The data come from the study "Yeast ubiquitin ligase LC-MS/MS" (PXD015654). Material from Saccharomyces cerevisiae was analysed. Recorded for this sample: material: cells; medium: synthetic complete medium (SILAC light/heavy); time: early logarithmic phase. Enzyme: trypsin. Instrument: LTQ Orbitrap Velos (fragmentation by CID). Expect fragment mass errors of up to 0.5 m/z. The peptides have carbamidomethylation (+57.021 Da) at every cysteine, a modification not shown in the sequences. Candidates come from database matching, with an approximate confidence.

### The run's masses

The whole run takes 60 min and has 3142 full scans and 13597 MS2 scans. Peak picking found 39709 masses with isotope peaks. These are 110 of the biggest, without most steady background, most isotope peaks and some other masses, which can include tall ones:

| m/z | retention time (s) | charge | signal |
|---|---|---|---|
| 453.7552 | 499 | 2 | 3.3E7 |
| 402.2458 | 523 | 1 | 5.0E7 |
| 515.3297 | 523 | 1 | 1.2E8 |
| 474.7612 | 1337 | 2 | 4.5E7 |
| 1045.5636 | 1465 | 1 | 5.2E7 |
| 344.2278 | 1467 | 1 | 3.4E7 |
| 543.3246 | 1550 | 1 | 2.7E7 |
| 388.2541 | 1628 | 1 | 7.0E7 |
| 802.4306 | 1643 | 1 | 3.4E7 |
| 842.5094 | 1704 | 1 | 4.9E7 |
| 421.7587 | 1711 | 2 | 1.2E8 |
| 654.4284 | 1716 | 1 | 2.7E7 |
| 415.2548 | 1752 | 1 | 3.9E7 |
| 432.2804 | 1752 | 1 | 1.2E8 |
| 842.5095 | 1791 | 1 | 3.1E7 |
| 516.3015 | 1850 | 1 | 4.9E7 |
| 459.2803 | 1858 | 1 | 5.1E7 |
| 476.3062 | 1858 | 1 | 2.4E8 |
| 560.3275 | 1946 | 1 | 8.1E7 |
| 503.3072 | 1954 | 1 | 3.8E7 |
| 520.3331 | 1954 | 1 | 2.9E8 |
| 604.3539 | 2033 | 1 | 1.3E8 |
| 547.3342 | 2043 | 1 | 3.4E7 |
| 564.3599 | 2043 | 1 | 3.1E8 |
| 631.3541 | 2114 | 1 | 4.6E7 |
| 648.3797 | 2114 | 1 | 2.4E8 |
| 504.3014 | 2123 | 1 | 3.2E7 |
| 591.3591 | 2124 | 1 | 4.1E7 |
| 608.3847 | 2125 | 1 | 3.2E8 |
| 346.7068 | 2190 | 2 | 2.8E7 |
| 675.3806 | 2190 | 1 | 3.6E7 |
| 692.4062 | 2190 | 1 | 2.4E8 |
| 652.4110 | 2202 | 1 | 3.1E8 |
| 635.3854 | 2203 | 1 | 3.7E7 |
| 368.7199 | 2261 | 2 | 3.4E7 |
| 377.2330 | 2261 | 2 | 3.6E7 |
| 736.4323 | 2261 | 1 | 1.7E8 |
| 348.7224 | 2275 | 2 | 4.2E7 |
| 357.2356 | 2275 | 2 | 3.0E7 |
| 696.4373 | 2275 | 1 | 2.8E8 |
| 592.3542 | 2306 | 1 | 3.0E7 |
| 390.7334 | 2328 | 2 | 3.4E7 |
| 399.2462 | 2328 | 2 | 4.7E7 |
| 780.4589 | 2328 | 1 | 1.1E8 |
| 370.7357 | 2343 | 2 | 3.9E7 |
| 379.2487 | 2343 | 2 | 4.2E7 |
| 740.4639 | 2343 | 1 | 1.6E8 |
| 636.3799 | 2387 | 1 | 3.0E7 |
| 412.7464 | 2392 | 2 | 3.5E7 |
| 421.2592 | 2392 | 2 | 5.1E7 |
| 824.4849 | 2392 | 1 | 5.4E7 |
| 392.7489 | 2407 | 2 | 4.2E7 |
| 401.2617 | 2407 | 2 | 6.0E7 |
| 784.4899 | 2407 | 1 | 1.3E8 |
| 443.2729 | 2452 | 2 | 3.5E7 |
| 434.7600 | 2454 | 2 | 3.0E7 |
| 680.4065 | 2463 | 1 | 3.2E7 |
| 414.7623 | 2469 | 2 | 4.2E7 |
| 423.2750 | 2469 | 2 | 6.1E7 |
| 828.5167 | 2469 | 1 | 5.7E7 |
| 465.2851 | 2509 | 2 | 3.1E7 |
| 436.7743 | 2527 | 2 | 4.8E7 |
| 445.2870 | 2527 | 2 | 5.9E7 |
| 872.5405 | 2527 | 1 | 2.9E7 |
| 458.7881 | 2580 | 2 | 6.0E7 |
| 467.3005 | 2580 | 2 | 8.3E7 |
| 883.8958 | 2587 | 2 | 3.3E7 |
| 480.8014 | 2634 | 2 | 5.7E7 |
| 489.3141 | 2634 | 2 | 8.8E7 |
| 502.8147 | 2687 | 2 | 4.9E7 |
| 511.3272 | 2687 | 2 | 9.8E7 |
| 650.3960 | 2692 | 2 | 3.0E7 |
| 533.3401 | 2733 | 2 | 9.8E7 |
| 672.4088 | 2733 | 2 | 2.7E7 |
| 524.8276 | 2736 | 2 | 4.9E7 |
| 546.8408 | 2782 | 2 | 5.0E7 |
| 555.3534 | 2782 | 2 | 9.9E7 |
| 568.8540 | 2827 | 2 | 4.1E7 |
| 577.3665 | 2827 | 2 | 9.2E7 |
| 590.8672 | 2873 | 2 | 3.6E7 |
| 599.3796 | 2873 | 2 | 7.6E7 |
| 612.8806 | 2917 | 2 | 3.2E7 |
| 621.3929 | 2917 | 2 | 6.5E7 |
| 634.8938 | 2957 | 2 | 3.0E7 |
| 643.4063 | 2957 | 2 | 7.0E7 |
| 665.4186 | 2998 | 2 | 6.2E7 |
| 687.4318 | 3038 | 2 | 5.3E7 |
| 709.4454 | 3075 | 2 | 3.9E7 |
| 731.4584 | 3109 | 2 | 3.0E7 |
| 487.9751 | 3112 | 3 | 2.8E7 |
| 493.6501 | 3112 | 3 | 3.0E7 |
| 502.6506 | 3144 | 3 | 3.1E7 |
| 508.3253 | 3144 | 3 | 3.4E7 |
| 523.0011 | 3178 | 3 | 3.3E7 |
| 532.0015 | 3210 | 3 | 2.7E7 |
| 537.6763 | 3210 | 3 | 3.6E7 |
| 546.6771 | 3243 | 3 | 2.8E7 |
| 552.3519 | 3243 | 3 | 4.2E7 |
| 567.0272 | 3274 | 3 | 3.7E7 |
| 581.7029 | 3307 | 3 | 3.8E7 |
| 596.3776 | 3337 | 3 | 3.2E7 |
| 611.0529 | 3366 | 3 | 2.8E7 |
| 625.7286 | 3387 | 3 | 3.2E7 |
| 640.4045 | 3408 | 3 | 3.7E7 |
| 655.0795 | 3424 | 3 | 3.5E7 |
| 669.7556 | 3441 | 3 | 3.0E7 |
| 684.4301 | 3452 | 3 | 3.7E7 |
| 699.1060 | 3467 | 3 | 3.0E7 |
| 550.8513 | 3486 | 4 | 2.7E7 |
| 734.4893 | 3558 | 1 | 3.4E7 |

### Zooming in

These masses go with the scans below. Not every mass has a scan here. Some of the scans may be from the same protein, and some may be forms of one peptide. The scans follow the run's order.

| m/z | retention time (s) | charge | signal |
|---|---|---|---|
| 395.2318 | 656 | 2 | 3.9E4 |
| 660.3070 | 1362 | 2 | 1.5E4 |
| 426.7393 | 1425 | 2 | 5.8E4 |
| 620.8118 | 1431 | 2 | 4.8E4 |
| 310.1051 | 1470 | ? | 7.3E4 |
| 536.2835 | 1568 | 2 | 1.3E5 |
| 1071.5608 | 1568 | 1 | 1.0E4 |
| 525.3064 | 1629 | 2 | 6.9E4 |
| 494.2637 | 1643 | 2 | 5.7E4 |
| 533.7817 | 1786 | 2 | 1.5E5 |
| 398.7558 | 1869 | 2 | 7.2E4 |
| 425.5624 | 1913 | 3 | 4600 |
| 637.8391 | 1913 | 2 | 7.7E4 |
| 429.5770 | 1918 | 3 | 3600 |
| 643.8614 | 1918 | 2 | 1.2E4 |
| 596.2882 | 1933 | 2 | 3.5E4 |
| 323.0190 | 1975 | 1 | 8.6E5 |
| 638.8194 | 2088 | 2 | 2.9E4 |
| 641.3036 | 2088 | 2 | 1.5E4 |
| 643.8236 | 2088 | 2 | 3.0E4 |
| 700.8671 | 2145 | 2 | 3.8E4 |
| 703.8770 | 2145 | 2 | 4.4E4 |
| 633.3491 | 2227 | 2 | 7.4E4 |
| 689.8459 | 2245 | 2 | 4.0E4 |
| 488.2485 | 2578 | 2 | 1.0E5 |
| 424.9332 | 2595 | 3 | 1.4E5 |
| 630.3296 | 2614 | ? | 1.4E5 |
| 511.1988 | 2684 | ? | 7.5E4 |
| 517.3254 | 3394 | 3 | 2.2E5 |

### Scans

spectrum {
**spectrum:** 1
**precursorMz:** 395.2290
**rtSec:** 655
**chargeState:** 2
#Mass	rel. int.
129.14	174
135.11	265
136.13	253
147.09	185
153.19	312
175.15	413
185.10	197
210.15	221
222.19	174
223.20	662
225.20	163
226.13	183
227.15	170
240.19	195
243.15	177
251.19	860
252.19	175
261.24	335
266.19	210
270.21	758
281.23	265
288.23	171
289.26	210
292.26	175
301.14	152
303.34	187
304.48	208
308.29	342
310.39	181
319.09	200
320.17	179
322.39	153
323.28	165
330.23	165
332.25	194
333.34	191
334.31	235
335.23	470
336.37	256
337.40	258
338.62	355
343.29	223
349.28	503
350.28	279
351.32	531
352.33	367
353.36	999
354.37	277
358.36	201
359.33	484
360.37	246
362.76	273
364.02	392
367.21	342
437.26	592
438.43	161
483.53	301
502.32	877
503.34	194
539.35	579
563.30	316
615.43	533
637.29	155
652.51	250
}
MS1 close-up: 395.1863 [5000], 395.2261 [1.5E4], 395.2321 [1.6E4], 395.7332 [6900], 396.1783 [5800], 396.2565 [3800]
ID: HLADLSK(+6) (probable, 90%)
Protein: Enolase 2 (ENO2, P00925) (or a close relative)
Peaks accounted for: y1-H2O (135.11), y1 (153.19), y2-H2O (222.19), a2 (223.20), y2 (240.19), b2 (251.19), y5^2+ (270.21), y3 (353.36), y3 isotope (354.37), b4 (437.26), b4 isotope (438.43), y5 (539.35), b6 (637.29), y6 (652.51)

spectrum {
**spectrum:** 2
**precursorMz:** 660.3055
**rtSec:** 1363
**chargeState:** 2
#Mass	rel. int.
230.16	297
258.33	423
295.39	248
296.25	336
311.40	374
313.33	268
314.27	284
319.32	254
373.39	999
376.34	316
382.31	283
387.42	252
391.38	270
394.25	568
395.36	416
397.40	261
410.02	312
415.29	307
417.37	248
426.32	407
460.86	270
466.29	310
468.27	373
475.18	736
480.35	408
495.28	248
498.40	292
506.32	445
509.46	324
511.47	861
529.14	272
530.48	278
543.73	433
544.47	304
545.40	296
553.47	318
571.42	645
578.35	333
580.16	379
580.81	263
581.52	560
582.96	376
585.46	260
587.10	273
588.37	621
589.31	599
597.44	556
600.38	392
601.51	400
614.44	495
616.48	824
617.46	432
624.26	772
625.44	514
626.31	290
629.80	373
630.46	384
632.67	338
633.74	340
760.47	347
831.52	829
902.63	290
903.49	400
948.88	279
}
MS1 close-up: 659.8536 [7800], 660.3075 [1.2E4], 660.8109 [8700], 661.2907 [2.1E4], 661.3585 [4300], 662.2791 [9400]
ID: AASTSAAEYADEK(+6) (confident, 99%)
Protein: Probable zinc transporter MSC2 (MSC2, Q03455)
Peaks accounted for: b3 (230.16), b4-H2O (313.33), y3 (397.40), y4 (468.27), y9^2+ (495.28), y6 (760.47), y7 (831.52), y8 (902.63)

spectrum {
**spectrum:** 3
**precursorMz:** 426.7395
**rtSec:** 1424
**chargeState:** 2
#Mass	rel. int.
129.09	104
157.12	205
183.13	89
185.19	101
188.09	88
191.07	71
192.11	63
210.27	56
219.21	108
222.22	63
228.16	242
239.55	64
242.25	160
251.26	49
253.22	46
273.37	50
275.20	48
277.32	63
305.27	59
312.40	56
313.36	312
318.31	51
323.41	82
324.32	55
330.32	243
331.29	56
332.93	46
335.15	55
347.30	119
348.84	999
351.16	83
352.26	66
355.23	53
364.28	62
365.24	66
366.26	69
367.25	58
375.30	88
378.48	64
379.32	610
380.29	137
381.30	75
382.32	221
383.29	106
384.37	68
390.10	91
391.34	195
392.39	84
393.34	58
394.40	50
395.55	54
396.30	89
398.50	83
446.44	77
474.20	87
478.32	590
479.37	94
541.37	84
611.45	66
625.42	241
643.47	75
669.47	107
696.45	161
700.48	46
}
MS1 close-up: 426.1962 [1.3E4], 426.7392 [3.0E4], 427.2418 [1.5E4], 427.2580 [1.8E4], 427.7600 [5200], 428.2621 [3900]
ID: GVAFVHGR(+10) (confident, 99%)
Protein: Squalene epoxidase ERG1 (ERG1, P32476)
Peaks accounted for: a2 (129.09), b2 (157.12), y1 (185.19), b3-H2O (210.27), b3 (228.16), y2 (242.25), y5^2+ (313.36), a4 (347.30), y6^2+ (348.84), b4 (375.30), y3 (379.32), y3 isotope (380.29), y7^2+ (398.50), b5 (474.20), y4 (478.32), y4 isotope (479.37), b6 (611.45), y5 (625.42), y6 (696.45)

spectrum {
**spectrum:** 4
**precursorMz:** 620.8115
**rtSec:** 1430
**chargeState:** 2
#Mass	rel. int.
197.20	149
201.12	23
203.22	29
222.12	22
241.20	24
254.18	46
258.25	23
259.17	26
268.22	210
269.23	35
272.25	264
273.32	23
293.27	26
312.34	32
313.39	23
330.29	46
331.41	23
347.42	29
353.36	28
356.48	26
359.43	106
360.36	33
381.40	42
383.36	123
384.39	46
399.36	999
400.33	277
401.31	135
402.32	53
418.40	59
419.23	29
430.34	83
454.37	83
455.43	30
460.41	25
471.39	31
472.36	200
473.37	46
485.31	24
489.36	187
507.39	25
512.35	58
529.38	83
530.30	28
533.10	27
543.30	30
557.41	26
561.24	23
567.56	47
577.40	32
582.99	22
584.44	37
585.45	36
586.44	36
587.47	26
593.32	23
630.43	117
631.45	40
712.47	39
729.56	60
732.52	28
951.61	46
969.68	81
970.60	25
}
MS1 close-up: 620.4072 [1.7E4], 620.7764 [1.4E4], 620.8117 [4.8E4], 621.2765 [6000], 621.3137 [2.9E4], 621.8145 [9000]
ID: (pyro)-QAAEEVTKEPR (confident, 99%)
Protein: Orotidine 5'-phosphate decarboxylase (URA3, P03962)
Peaks accounted for: b3 (254.18), y2 (272.25), b4 or y3-H2O (383.36), y3 (401.31), y4 (529.38), y4 isotope (530.30), b6-H2O (593.32), y5 (630.43), y5 isotope (631.45), y6 (729.56), b9-H2O (951.61), b9 or y8-H2O (969.68)

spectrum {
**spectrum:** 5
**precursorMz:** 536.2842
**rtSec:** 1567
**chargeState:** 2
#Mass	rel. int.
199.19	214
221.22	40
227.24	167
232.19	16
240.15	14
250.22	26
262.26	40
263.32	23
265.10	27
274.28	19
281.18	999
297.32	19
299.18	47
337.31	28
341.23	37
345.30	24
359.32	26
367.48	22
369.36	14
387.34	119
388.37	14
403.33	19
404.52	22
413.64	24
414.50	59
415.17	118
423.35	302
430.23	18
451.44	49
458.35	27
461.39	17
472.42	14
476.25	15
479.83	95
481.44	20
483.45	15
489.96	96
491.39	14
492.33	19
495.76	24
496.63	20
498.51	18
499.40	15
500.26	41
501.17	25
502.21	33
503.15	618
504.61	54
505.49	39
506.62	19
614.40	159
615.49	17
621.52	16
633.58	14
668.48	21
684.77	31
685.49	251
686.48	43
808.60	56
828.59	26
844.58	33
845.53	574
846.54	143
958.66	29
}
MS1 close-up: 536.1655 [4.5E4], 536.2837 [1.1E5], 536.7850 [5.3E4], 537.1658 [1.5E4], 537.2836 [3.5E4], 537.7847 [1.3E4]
ID: ILCAYNSPK(+6) (confident, 99%)
Protein: Squalene epoxidase ERG1 (ERG1, P32476)
Peaks accounted for: a2 (199.19), b2 (227.24), y2 (250.22), y3 (337.31), a3 (359.32), b3 (387.34), b3 isotope (388.37), y7^2+ (423.35), y4 (451.44), b4 (458.35), y8^2+ (479.83), y5 (614.40), y5 isotope (615.49), y6-NH3 (668.48), y6 (685.49), y6 isotope (686.48), y7 (845.53), y7 isotope (846.54), y8 (958.66)

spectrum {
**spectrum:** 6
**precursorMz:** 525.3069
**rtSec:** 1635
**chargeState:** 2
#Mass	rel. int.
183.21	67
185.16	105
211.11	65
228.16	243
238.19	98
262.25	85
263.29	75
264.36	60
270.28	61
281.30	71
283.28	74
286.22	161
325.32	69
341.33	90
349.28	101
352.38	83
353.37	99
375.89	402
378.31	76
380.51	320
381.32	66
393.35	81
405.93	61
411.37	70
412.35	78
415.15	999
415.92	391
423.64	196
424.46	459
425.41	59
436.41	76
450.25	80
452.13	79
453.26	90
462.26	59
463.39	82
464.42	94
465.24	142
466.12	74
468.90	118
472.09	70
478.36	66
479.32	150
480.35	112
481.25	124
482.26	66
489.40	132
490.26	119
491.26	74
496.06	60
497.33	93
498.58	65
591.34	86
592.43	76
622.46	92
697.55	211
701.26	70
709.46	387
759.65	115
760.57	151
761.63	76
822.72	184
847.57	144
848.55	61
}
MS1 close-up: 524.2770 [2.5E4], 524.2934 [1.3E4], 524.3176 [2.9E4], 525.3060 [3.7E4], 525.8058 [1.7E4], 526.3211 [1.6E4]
ID: INISNNLQK(+6) (likely, 70%) / something else (unlikely, 30%)
Protein: 26S proteasome regulatory subunit RPN8 (RPN8, Q08723), if the peptide is right
Peaks accounted for: b2-NH3 (211.11), b2 (228.16), y2 (281.30), b3 (341.33), b4-NH3 (411.37), y8^2+ (468.90), y5 (622.46), y6 (709.46), y7 (822.72)

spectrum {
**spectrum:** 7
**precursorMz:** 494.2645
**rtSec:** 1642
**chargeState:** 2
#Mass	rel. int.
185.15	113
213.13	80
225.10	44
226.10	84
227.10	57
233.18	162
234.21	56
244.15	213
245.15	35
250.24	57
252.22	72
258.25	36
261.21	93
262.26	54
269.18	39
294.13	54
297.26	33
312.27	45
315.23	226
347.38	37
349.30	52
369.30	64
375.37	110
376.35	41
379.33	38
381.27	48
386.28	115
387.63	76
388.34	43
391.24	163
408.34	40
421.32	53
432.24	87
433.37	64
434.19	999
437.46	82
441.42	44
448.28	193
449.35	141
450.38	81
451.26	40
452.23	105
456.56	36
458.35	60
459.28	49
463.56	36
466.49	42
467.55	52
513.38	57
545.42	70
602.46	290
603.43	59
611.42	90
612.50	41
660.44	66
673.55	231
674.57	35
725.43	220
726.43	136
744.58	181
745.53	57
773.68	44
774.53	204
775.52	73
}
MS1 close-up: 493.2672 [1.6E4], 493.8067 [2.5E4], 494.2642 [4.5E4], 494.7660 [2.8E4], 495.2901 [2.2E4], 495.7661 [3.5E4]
ID: DQAAGGLSIR (confident, 99%)
Protein: 26S proteasome regulatory subunit RPN8 (RPN8, Q08723)
Peaks accounted for: b2-H2O (226.10), b2 (244.15), b3-H2O (297.26), b3 (315.23), b4-NH3 (369.30), y3 (375.37), b4 (386.28), y5 (545.42), y6 (602.46), y6 isotope (603.43), y7 (673.55), y7 isotope (674.57), y8 (744.58), y8 isotope (745.53)

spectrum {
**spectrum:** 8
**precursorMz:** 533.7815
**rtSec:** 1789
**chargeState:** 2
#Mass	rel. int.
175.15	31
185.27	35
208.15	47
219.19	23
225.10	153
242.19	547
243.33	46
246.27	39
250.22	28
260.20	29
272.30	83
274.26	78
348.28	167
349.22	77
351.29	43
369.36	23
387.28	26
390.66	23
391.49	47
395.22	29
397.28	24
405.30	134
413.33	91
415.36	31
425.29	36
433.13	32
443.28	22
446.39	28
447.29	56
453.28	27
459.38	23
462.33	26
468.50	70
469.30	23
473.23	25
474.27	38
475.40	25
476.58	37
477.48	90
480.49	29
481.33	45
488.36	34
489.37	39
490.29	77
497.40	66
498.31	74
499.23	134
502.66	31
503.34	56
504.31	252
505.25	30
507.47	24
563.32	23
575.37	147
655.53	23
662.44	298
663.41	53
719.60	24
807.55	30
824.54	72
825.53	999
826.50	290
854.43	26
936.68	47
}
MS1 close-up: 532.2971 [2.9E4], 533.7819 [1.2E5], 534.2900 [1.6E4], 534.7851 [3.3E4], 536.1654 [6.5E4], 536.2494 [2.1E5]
ID: LQYSAGVYR(+10) (confident, 99%)
Protein: Orotidine 5'-phosphate decarboxylase (URA3, P03962)
Peaks accounted for: y1 (185.27), b2-NH3 (225.10), b2 (242.19), y2 (348.28), b3-H2O (387.28), b3 (405.30), y7^2+ (413.33), y3 (447.29), b4-H2O (474.27), y8^2+ (477.48), y4 (504.31), y4 isotope (505.25), b5 (563.32), y5 (575.37), y6 (662.44), y6 isotope (663.41), y7-H2O (807.55), y7 (825.53), y7 isotope (826.50)

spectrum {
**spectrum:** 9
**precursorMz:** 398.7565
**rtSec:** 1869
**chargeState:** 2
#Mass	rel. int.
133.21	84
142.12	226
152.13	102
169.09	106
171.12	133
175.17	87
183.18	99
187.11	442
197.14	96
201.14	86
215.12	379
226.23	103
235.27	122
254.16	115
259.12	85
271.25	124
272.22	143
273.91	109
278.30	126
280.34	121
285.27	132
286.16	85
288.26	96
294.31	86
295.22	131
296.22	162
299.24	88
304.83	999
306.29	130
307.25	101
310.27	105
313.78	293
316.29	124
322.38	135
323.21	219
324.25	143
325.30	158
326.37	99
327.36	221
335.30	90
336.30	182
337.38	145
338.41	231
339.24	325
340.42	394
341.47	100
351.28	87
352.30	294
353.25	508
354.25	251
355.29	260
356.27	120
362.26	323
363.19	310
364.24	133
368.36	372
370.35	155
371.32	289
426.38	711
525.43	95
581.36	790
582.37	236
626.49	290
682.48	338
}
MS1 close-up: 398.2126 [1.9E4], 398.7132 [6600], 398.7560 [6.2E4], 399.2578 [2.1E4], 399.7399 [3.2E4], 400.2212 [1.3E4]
ID: IQAIVPR (probable, 90%)
Protein: Histone demethylase JHD2 (JHD2, P47156)
Peaks accounted for: y1 (175.17), y2-H2O (254.16), y2 (272.22), a3 (285.27), b3-H2O (295.22), b3-NH3 (296.22), y3-H2O (353.25), y3 (371.32), b4 (426.38), b5 (525.43)

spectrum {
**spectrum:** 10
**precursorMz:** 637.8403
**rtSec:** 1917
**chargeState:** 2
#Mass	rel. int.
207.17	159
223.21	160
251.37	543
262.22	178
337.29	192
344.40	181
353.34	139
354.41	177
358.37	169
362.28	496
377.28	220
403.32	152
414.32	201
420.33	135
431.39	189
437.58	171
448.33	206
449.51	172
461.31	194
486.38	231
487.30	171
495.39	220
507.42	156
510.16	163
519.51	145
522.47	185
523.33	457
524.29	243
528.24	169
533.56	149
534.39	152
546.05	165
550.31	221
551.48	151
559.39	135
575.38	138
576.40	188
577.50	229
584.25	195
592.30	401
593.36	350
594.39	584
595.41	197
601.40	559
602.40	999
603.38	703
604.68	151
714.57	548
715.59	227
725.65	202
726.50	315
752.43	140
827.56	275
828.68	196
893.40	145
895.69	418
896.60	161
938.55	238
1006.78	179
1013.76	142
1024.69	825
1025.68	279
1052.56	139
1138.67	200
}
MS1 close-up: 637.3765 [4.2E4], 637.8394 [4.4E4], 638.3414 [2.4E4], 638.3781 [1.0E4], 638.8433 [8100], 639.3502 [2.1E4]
ID: FNDAILDKPNK (confident, 99%)
Protein: Ubiquitin thioesterase OTU1 (OTU1, P43558)
Peaks accounted for: b2 (262.22), y3 (358.37), b3 (377.28), y7^2+ (414.32), a4 (420.33), b4 (448.33), y4 (486.38), y9^2+ (507.42), y5 (601.40), y6 (714.57), y6 isotope (715.59), y7 (827.56), y9 (1013.76)

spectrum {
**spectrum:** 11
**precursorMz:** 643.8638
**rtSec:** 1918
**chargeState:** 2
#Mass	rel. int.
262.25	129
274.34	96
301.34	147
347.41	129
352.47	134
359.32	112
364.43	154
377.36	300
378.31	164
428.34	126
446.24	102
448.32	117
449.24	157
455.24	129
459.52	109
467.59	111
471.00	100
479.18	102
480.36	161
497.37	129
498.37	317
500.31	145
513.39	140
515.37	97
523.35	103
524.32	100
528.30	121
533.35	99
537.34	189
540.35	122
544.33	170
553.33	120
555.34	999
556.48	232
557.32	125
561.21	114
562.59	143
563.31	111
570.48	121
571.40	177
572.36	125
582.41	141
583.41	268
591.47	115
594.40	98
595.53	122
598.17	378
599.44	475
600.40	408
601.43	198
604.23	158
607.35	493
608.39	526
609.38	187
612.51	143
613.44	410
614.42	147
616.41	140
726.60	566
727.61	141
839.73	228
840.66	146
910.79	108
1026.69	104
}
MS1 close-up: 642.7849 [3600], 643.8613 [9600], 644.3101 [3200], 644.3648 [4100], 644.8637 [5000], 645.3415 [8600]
Against scan 10, this peptide measures about 12.05 Da heavier. Recurring here: that scan's b2, b3 and b4. Shifted by that mass: scan 10's y4 to 498.37, y5 to 613.44, y6 to 726.60, y7 to 839.73.
ID: FNDAILDK(+6)PNK(+6) (confident, 99%)
Protein: Ubiquitin thioesterase OTU1 (OTU1, P43558)
Peaks accounted for: b2 (262.25), b3-H2O (359.32), y3 (364.43), b3 (377.36), b4 (448.32), y4 (498.37), b5-NH3 (544.33), y10^2+ (570.48), y5-H2O (595.53), y5 (613.44), y5 isotope (614.42), y6 (726.60), y6 isotope (727.61), y7 (839.73), y7 isotope (840.66), y8 (910.79)

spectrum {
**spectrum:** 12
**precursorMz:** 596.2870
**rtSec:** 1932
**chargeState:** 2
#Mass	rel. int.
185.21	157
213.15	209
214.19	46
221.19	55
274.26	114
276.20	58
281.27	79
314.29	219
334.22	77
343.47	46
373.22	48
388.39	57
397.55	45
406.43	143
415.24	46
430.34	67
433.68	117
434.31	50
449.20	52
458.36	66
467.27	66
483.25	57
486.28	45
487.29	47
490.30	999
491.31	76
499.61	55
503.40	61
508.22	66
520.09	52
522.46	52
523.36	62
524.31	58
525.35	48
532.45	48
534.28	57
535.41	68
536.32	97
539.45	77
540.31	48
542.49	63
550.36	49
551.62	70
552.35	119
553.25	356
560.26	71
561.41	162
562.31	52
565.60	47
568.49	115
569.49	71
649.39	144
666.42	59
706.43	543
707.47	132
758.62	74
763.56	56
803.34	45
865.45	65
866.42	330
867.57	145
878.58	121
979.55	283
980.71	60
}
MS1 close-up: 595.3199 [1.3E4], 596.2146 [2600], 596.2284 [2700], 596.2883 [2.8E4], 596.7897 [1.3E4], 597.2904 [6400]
ID: LVICGGYDER(+10) (confident, 99%)
Protein: Alpha-1,3/1,6-mannosyltransferase ALG2 (ALG2, P43636)
Peaks accounted for: y1 (185.21), b2 (213.15), y2 (314.29), y7^2+ (433.68), a4 (458.36), b4 (486.28), y8^2+ (490.30), y5 (649.39), y6 (706.43), y6 isotope (707.47), b7 (763.56), y7 (866.42), y7 isotope (867.57), b8 (878.58), y8 (979.55), y8 isotope (980.71)

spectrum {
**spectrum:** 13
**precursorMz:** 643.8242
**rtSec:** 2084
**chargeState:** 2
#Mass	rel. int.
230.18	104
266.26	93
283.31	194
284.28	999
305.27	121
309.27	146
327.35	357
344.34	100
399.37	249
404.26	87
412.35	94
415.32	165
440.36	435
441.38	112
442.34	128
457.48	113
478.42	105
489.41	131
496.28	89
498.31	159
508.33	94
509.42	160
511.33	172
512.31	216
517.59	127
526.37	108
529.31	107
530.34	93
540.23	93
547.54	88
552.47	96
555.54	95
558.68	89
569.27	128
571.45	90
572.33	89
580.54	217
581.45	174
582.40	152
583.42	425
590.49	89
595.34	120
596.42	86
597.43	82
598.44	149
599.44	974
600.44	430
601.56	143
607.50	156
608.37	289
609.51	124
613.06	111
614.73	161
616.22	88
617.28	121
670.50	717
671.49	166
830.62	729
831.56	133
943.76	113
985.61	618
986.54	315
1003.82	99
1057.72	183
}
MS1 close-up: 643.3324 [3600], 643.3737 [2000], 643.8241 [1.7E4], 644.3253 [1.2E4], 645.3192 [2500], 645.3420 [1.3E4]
ID: QTNLCASLDVR(+10) (confident, 99%)
Protein: Orotidine 5'-phosphate decarboxylase (URA3, P03962)
Peaks accounted for: b2 (230.18), y2-H2O (266.26), y2 (284.28), b3 (344.34), y3 (399.37), b4-NH3 (440.36), b4-NH3 isotope (441.38), b4 (457.48), y4 (512.31), y5 (599.44), y5 isotope (600.44), y6 (670.50), y6 isotope (671.49), y7 (830.62), y7 isotope (831.56), b9-H2O (985.61), b9-H2O isotope (986.54), y9 (1057.72)

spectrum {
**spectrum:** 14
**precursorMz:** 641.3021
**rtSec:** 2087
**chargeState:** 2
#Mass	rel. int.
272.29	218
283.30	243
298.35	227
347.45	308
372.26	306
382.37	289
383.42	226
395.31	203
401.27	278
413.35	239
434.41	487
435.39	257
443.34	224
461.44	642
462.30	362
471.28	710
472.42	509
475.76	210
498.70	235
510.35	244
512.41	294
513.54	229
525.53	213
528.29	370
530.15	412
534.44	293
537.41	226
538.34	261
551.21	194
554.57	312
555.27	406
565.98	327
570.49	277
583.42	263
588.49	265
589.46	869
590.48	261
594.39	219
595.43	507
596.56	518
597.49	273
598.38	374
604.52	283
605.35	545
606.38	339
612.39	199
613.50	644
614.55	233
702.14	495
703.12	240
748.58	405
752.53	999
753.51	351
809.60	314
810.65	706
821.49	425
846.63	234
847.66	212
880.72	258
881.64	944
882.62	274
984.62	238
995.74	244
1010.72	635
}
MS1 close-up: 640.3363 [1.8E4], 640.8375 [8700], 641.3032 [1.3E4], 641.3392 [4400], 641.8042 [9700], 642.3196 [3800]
ID: GDVEEYQYLR(+10) (confident, 99%)
Protein: Alpha,alpha-trehalose-phosphate synthase [UDP-forming] 56 kDa subunit (TPS1, Q00764)
Peaks accounted for: b3 (272.29), y2 (298.35), b4 (401.27), y3-H2O (443.34), y3 (461.44), b5-H2O (512.41), y4 (589.46), y4 isotope (590.48), y5 (752.53), y5 isotope (753.51), b7 (821.49), y6 (881.64), y6 isotope (882.62), b8 (984.62), y7 (1010.72)

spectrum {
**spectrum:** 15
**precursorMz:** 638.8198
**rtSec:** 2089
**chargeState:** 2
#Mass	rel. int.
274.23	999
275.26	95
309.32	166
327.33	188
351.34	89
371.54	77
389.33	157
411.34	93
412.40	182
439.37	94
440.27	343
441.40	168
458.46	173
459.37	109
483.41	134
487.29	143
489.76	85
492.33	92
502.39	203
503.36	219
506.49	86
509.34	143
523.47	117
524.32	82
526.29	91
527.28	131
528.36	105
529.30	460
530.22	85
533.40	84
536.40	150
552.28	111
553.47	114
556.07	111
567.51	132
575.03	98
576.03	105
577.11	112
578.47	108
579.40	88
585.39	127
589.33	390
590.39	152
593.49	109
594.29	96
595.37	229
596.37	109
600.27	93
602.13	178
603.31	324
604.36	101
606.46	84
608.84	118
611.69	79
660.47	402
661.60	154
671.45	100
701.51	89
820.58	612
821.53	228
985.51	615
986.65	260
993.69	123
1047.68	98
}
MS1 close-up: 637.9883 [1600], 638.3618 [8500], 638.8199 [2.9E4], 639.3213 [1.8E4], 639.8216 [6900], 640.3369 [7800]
Compared with scan 13, the neutral mass is about 10.01 Da lighter. Moved by the same mass: that scan's y2 to 274.23, y3 to 389.33, y4 to 502.39, y5 to 589.33, y6 to 660.47.
ID: QTNLCASLDVR (confident, 99%)
Protein: Orotidine 5'-phosphate decarboxylase (URA3, P03962)
Peaks accounted for: y2 (274.23), y3 (389.33), b4-H2O (439.37), b4-NH3 (440.27), y4 (502.39), y10^2+ (575.03), y5 (589.33), y5 isotope (590.39), y6 (660.47), y6 isotope (661.60), y7 (820.58), y7 isotope (821.53), b9-H2O (985.51), b9-H2O isotope (986.65), y9 (1047.68)

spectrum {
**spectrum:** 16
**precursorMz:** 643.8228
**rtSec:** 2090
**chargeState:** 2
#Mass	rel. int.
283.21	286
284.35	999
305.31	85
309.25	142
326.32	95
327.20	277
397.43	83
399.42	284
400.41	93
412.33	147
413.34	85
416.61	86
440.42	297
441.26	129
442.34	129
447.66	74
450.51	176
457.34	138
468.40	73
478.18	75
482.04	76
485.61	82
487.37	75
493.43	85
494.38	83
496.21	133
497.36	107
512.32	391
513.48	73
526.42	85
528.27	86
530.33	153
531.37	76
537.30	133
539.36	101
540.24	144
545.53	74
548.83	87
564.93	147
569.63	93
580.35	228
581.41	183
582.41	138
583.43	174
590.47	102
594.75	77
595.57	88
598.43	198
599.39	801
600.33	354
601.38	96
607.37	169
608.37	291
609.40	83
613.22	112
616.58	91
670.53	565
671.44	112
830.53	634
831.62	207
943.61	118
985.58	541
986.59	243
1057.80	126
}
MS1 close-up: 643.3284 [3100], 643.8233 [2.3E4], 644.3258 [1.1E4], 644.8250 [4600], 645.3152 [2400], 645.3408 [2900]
Same precursor as scan 13 and at about the same time. The peaks in common include that scan's b4, y2, y3, y4, y5, y6, y7 and y9.
ID: QTNLCASLDVR(+10) (confident, 99%)
Protein: Orotidine 5'-phosphate decarboxylase (URA3, P03962)
Peaks accounted for: y2 (284.35), b3-H2O (326.32), b3-NH3 (327.20), y3 (399.42), y3 isotope (400.41), b4-NH3 (440.42), b4 (457.34), y4 (512.32), y4 isotope (513.48), y5 (599.39), y5 isotope (600.33), y6 (670.53), y7 (830.53), y7 isotope (831.62), y8 (943.61), b9-H2O (985.58), y9 (1057.80)

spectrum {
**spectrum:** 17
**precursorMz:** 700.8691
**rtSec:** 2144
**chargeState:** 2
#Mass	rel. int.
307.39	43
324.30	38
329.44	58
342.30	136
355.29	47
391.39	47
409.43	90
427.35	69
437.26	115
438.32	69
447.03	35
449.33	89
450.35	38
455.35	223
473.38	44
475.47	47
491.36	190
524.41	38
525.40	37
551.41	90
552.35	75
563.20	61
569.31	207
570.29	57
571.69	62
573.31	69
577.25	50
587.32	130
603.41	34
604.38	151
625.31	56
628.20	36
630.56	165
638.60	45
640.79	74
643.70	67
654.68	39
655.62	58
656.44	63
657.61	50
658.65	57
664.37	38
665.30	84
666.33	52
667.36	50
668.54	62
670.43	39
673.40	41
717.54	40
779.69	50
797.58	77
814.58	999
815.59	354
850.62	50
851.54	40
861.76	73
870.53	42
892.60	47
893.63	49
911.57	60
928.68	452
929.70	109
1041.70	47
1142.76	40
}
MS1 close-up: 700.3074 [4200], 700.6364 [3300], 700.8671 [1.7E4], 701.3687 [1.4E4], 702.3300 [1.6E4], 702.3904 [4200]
ID: EETLNPIIQDTK (confident, 99%)
Protein: Inorganic pyrophosphatase (IPP1, P00817)
Peaks accounted for: b3-H2O (342.30), b4-H2O (455.35), y4 (491.36), b5-H2O (569.31), b5 (587.32), y5 (604.38), a6 (656.44), y6 (717.54), y7 (814.58), y7 isotope (815.59), b8-H2O (892.60), b8-NH3 (893.63), y8-NH3 (911.57), y8 (928.68), y8 isotope (929.70), y9 (1041.70), y10 (1142.76)

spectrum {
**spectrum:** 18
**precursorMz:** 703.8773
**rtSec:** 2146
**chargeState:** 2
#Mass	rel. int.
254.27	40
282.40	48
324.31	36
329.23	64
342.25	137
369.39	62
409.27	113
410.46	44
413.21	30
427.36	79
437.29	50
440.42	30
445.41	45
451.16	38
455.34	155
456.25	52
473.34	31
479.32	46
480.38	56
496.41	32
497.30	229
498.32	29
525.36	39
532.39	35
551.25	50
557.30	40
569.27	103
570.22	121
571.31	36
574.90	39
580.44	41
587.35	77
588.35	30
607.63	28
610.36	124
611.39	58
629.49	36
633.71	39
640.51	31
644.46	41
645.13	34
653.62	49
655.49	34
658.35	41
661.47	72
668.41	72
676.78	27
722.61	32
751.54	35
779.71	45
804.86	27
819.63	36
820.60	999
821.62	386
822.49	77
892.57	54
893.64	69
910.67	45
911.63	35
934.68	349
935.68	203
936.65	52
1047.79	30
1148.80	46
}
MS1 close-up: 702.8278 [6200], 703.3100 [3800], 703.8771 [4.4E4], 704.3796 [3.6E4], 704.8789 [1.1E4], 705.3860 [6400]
Against scan 17, this peptide measures about 6.02 Da heavier. Shared peaks include scan 17's b5. Moved by the same mass: that scan's y4 to 497.30, y5 to 610.36, y7 to 820.60, y8 to 934.68, y9 to 1047.79.
ID: EETLNPIIQDTK(+6) (confident, 99%)
Protein: Inorganic pyrophosphatase (IPP1, P00817)
Peaks accounted for: y2 (254.27), b3-H2O (342.25), y3 (369.39), a4 (445.41), b4-H2O (455.34), b4-H2O isotope (456.25), b4 (473.34), y4-H2O (479.32), y4-NH3 (480.38), y4 (497.30), y4 isotope (498.32), b5-H2O (569.27), b5-NH3 (570.22), b5-NH3 isotope (571.31), b5 (587.35), b5 isotope (588.35), y5 (610.36), y5 isotope (611.39), y7 (820.60), y7 isotope (821.62), b8-H2O (892.57), b8-NH3 (893.64), b8 (910.67), y8 (934.68), y8 isotope (935.68), y9 (1047.79), y10 (1148.80)

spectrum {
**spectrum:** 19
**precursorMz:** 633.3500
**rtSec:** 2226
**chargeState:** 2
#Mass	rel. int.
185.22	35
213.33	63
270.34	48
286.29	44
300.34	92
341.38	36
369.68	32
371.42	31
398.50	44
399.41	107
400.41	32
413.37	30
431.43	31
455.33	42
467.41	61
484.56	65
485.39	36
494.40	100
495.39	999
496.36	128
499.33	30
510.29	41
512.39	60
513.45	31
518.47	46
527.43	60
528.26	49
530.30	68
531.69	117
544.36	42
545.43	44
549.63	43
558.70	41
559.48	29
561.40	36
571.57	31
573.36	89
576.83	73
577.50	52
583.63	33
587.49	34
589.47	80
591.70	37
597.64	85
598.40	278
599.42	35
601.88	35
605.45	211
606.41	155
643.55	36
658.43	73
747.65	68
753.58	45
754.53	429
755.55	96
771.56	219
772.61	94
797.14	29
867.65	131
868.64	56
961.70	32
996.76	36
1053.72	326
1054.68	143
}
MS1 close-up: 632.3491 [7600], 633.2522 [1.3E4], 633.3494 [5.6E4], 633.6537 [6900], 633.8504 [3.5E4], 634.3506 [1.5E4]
ID: IVGELMQPGGVR(+10) (confident, 99%)
Protein: Squalene epoxidase ERG1 (ERG1, P32476)
Peaks accounted for: b2 (213.33), b3 (270.34), y3 (341.38), a4 (371.42), y4 (398.50), b4 (399.41), b4 isotope (400.41), a5 (484.56), b5-H2O (494.40), y5 (495.39), y5 isotope (496.36), b5 (512.39), y10^2+ (527.43), y6-H2O (605.45), b6 (643.55), b7-H2O (753.58), y7 (754.53), y7 isotope (755.55), b7 (771.56), b7 isotope (772.61), y8 (867.65), b8 (868.64), y9 (996.76), y10 (1053.72), y10 isotope (1054.68)

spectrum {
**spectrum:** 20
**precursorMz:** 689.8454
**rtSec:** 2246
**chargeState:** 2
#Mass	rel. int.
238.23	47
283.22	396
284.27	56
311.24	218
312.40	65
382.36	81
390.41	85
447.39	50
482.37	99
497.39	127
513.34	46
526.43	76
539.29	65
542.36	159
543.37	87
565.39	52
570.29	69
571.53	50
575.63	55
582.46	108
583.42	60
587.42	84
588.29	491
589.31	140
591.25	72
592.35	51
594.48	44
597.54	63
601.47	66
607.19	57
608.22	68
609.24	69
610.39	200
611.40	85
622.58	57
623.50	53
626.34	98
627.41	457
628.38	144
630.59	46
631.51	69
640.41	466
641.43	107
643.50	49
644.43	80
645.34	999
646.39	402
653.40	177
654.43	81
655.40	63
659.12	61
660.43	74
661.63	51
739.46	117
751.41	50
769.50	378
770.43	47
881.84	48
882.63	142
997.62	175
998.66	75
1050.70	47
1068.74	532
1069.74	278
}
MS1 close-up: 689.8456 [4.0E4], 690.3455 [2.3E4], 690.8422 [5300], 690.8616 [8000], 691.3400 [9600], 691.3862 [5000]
ID: YFADLEGTTVEK(+6) (confident, 99%)
Protein: ATP phosphoribosyltransferase (HIS1, P00498)
Peaks accounted for: a2 (283.22), b2 (311.24), b3 (382.36), y4 (482.37), b4 (497.39), y5-H2O (565.39), a5 (582.46), y5 (583.42), b5 (610.39), b5 isotope (611.40), y6 (640.41), y6 isotope (641.43), b6 (739.46), y7-H2O (751.41), y7 (769.50), y7 isotope (770.43), y8 (882.63), y9 (997.62), y10-H2O (1050.70), y10 (1068.74), y10 isotope (1069.74)

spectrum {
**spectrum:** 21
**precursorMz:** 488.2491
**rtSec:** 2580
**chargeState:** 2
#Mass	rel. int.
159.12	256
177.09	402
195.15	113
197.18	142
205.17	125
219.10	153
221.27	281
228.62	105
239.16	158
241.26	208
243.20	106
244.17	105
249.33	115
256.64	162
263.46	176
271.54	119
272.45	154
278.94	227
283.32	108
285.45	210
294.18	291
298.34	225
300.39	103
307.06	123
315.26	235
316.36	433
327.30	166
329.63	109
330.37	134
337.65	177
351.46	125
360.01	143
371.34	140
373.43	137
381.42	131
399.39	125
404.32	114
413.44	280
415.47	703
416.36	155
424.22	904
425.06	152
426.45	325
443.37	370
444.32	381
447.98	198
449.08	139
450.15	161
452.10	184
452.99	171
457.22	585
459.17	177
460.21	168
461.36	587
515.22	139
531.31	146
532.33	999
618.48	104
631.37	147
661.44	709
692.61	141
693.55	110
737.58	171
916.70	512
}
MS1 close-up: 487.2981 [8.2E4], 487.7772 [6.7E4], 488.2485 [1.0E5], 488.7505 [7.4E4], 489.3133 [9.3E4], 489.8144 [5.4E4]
ID: AGWEAYLR(+10) (confident, 99%)
Protein: Orotidine 5'-phosphate decarboxylase (URA3, P03962)
Peaks accounted for: immonium W (159.12), y2 (298.34), b3 (315.26), y6^2+ (424.22), y3-H2O (443.37), b4 (444.32), y3 (461.36), b5 (515.22), y4 (532.33), y5 (661.44)

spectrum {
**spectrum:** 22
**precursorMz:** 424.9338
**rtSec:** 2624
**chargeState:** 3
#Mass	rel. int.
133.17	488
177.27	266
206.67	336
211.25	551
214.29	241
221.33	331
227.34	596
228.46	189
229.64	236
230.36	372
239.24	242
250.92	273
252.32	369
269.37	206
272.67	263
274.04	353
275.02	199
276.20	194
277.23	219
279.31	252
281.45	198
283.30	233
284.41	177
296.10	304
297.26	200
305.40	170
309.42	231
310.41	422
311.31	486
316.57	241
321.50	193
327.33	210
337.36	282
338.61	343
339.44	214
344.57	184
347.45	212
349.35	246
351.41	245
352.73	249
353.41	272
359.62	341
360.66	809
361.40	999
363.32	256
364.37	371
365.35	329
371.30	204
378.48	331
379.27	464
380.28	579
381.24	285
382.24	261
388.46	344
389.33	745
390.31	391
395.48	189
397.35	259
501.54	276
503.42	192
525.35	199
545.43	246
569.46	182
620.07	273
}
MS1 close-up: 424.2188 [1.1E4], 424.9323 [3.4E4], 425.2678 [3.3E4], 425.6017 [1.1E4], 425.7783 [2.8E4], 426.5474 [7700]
ID: no peptide assigned

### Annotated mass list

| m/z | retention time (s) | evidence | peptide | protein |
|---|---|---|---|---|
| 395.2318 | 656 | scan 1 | HLADLSK(+6) | ENO2 (or a close relative) |
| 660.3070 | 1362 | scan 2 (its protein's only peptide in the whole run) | AASTSAAEYADEK(+6) | MSC2 (rests on one peptide) |
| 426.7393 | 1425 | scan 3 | GVAFVHGR(+10) | ERG1 |
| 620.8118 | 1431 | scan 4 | (pyro)-QAAEEVTKEPR | URA3 |
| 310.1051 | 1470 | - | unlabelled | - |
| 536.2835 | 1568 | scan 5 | ILCAYNSPK(+6) | ERG1 |
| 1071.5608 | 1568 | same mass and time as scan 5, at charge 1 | ILCAYNSPK(+6) | ERG1 |
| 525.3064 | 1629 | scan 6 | INISNNLQK(+6) (uncertain) | RPN8, if the peptide is right |
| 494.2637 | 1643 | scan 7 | DQAAGGLSIR | RPN8 |
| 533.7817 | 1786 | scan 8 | LQYSAGVYR(+10) | URA3 |
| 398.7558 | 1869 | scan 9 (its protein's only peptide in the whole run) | IQAIVPR | JHD2 (rests on one peptide) |
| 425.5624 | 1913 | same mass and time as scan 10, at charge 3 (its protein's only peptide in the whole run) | FNDAILDKPNK | OTU1 (rests on one peptide) |
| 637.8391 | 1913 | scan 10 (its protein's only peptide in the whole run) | FNDAILDKPNK | OTU1 (rests on one peptide) |
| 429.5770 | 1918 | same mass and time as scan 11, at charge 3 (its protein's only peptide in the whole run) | FNDAILDK(+6)PNK(+6) | OTU1 (rests on one peptide) |
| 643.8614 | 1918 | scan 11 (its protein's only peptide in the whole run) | FNDAILDK(+6)PNK(+6) | OTU1 (rests on one peptide) |
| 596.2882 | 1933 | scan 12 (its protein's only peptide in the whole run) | LVICGGYDER(+10) | ALG2 (rests on one peptide) |
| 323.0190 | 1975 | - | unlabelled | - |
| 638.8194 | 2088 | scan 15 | QTNLCASLDVR | URA3 |
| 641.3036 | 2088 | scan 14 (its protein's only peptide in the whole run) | GDVEEYQYLR(+10) | TPS1 (rests on one peptide) |
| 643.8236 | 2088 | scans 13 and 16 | QTNLCASLDVR(+10) | URA3 |
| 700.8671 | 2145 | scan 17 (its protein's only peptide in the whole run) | EETLNPIIQDTK | IPP1 (rests on one peptide) |
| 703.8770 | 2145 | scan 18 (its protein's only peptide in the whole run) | EETLNPIIQDTK(+6) | IPP1 (rests on one peptide) |
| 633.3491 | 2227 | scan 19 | IVGELMQPGGVR(+10) | ERG1 |
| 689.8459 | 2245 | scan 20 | YFADLEGTTVEK(+6) | HIS1 |
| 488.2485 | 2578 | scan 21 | AGWEAYLR(+10) | URA3 |
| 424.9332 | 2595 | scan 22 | unlabelled | - |
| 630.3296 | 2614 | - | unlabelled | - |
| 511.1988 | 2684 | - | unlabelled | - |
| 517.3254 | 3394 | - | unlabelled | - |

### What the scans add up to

- Scans 3, 5 and 19: 3 peptides of Squalene epoxidase ERG1 (ERG1, P32476). These scans cover residues 57-68, 145-152 and 270-278 of its 496 residues.
- Scans 4, 8, 13, 15, 16 and 21: 4 peptides of Orotidine 5'-phosphate decarboxylase (URA3, P03962). These scans cover residues 29-39, 103-111, 135-145 and 254-261 of its 267 residues.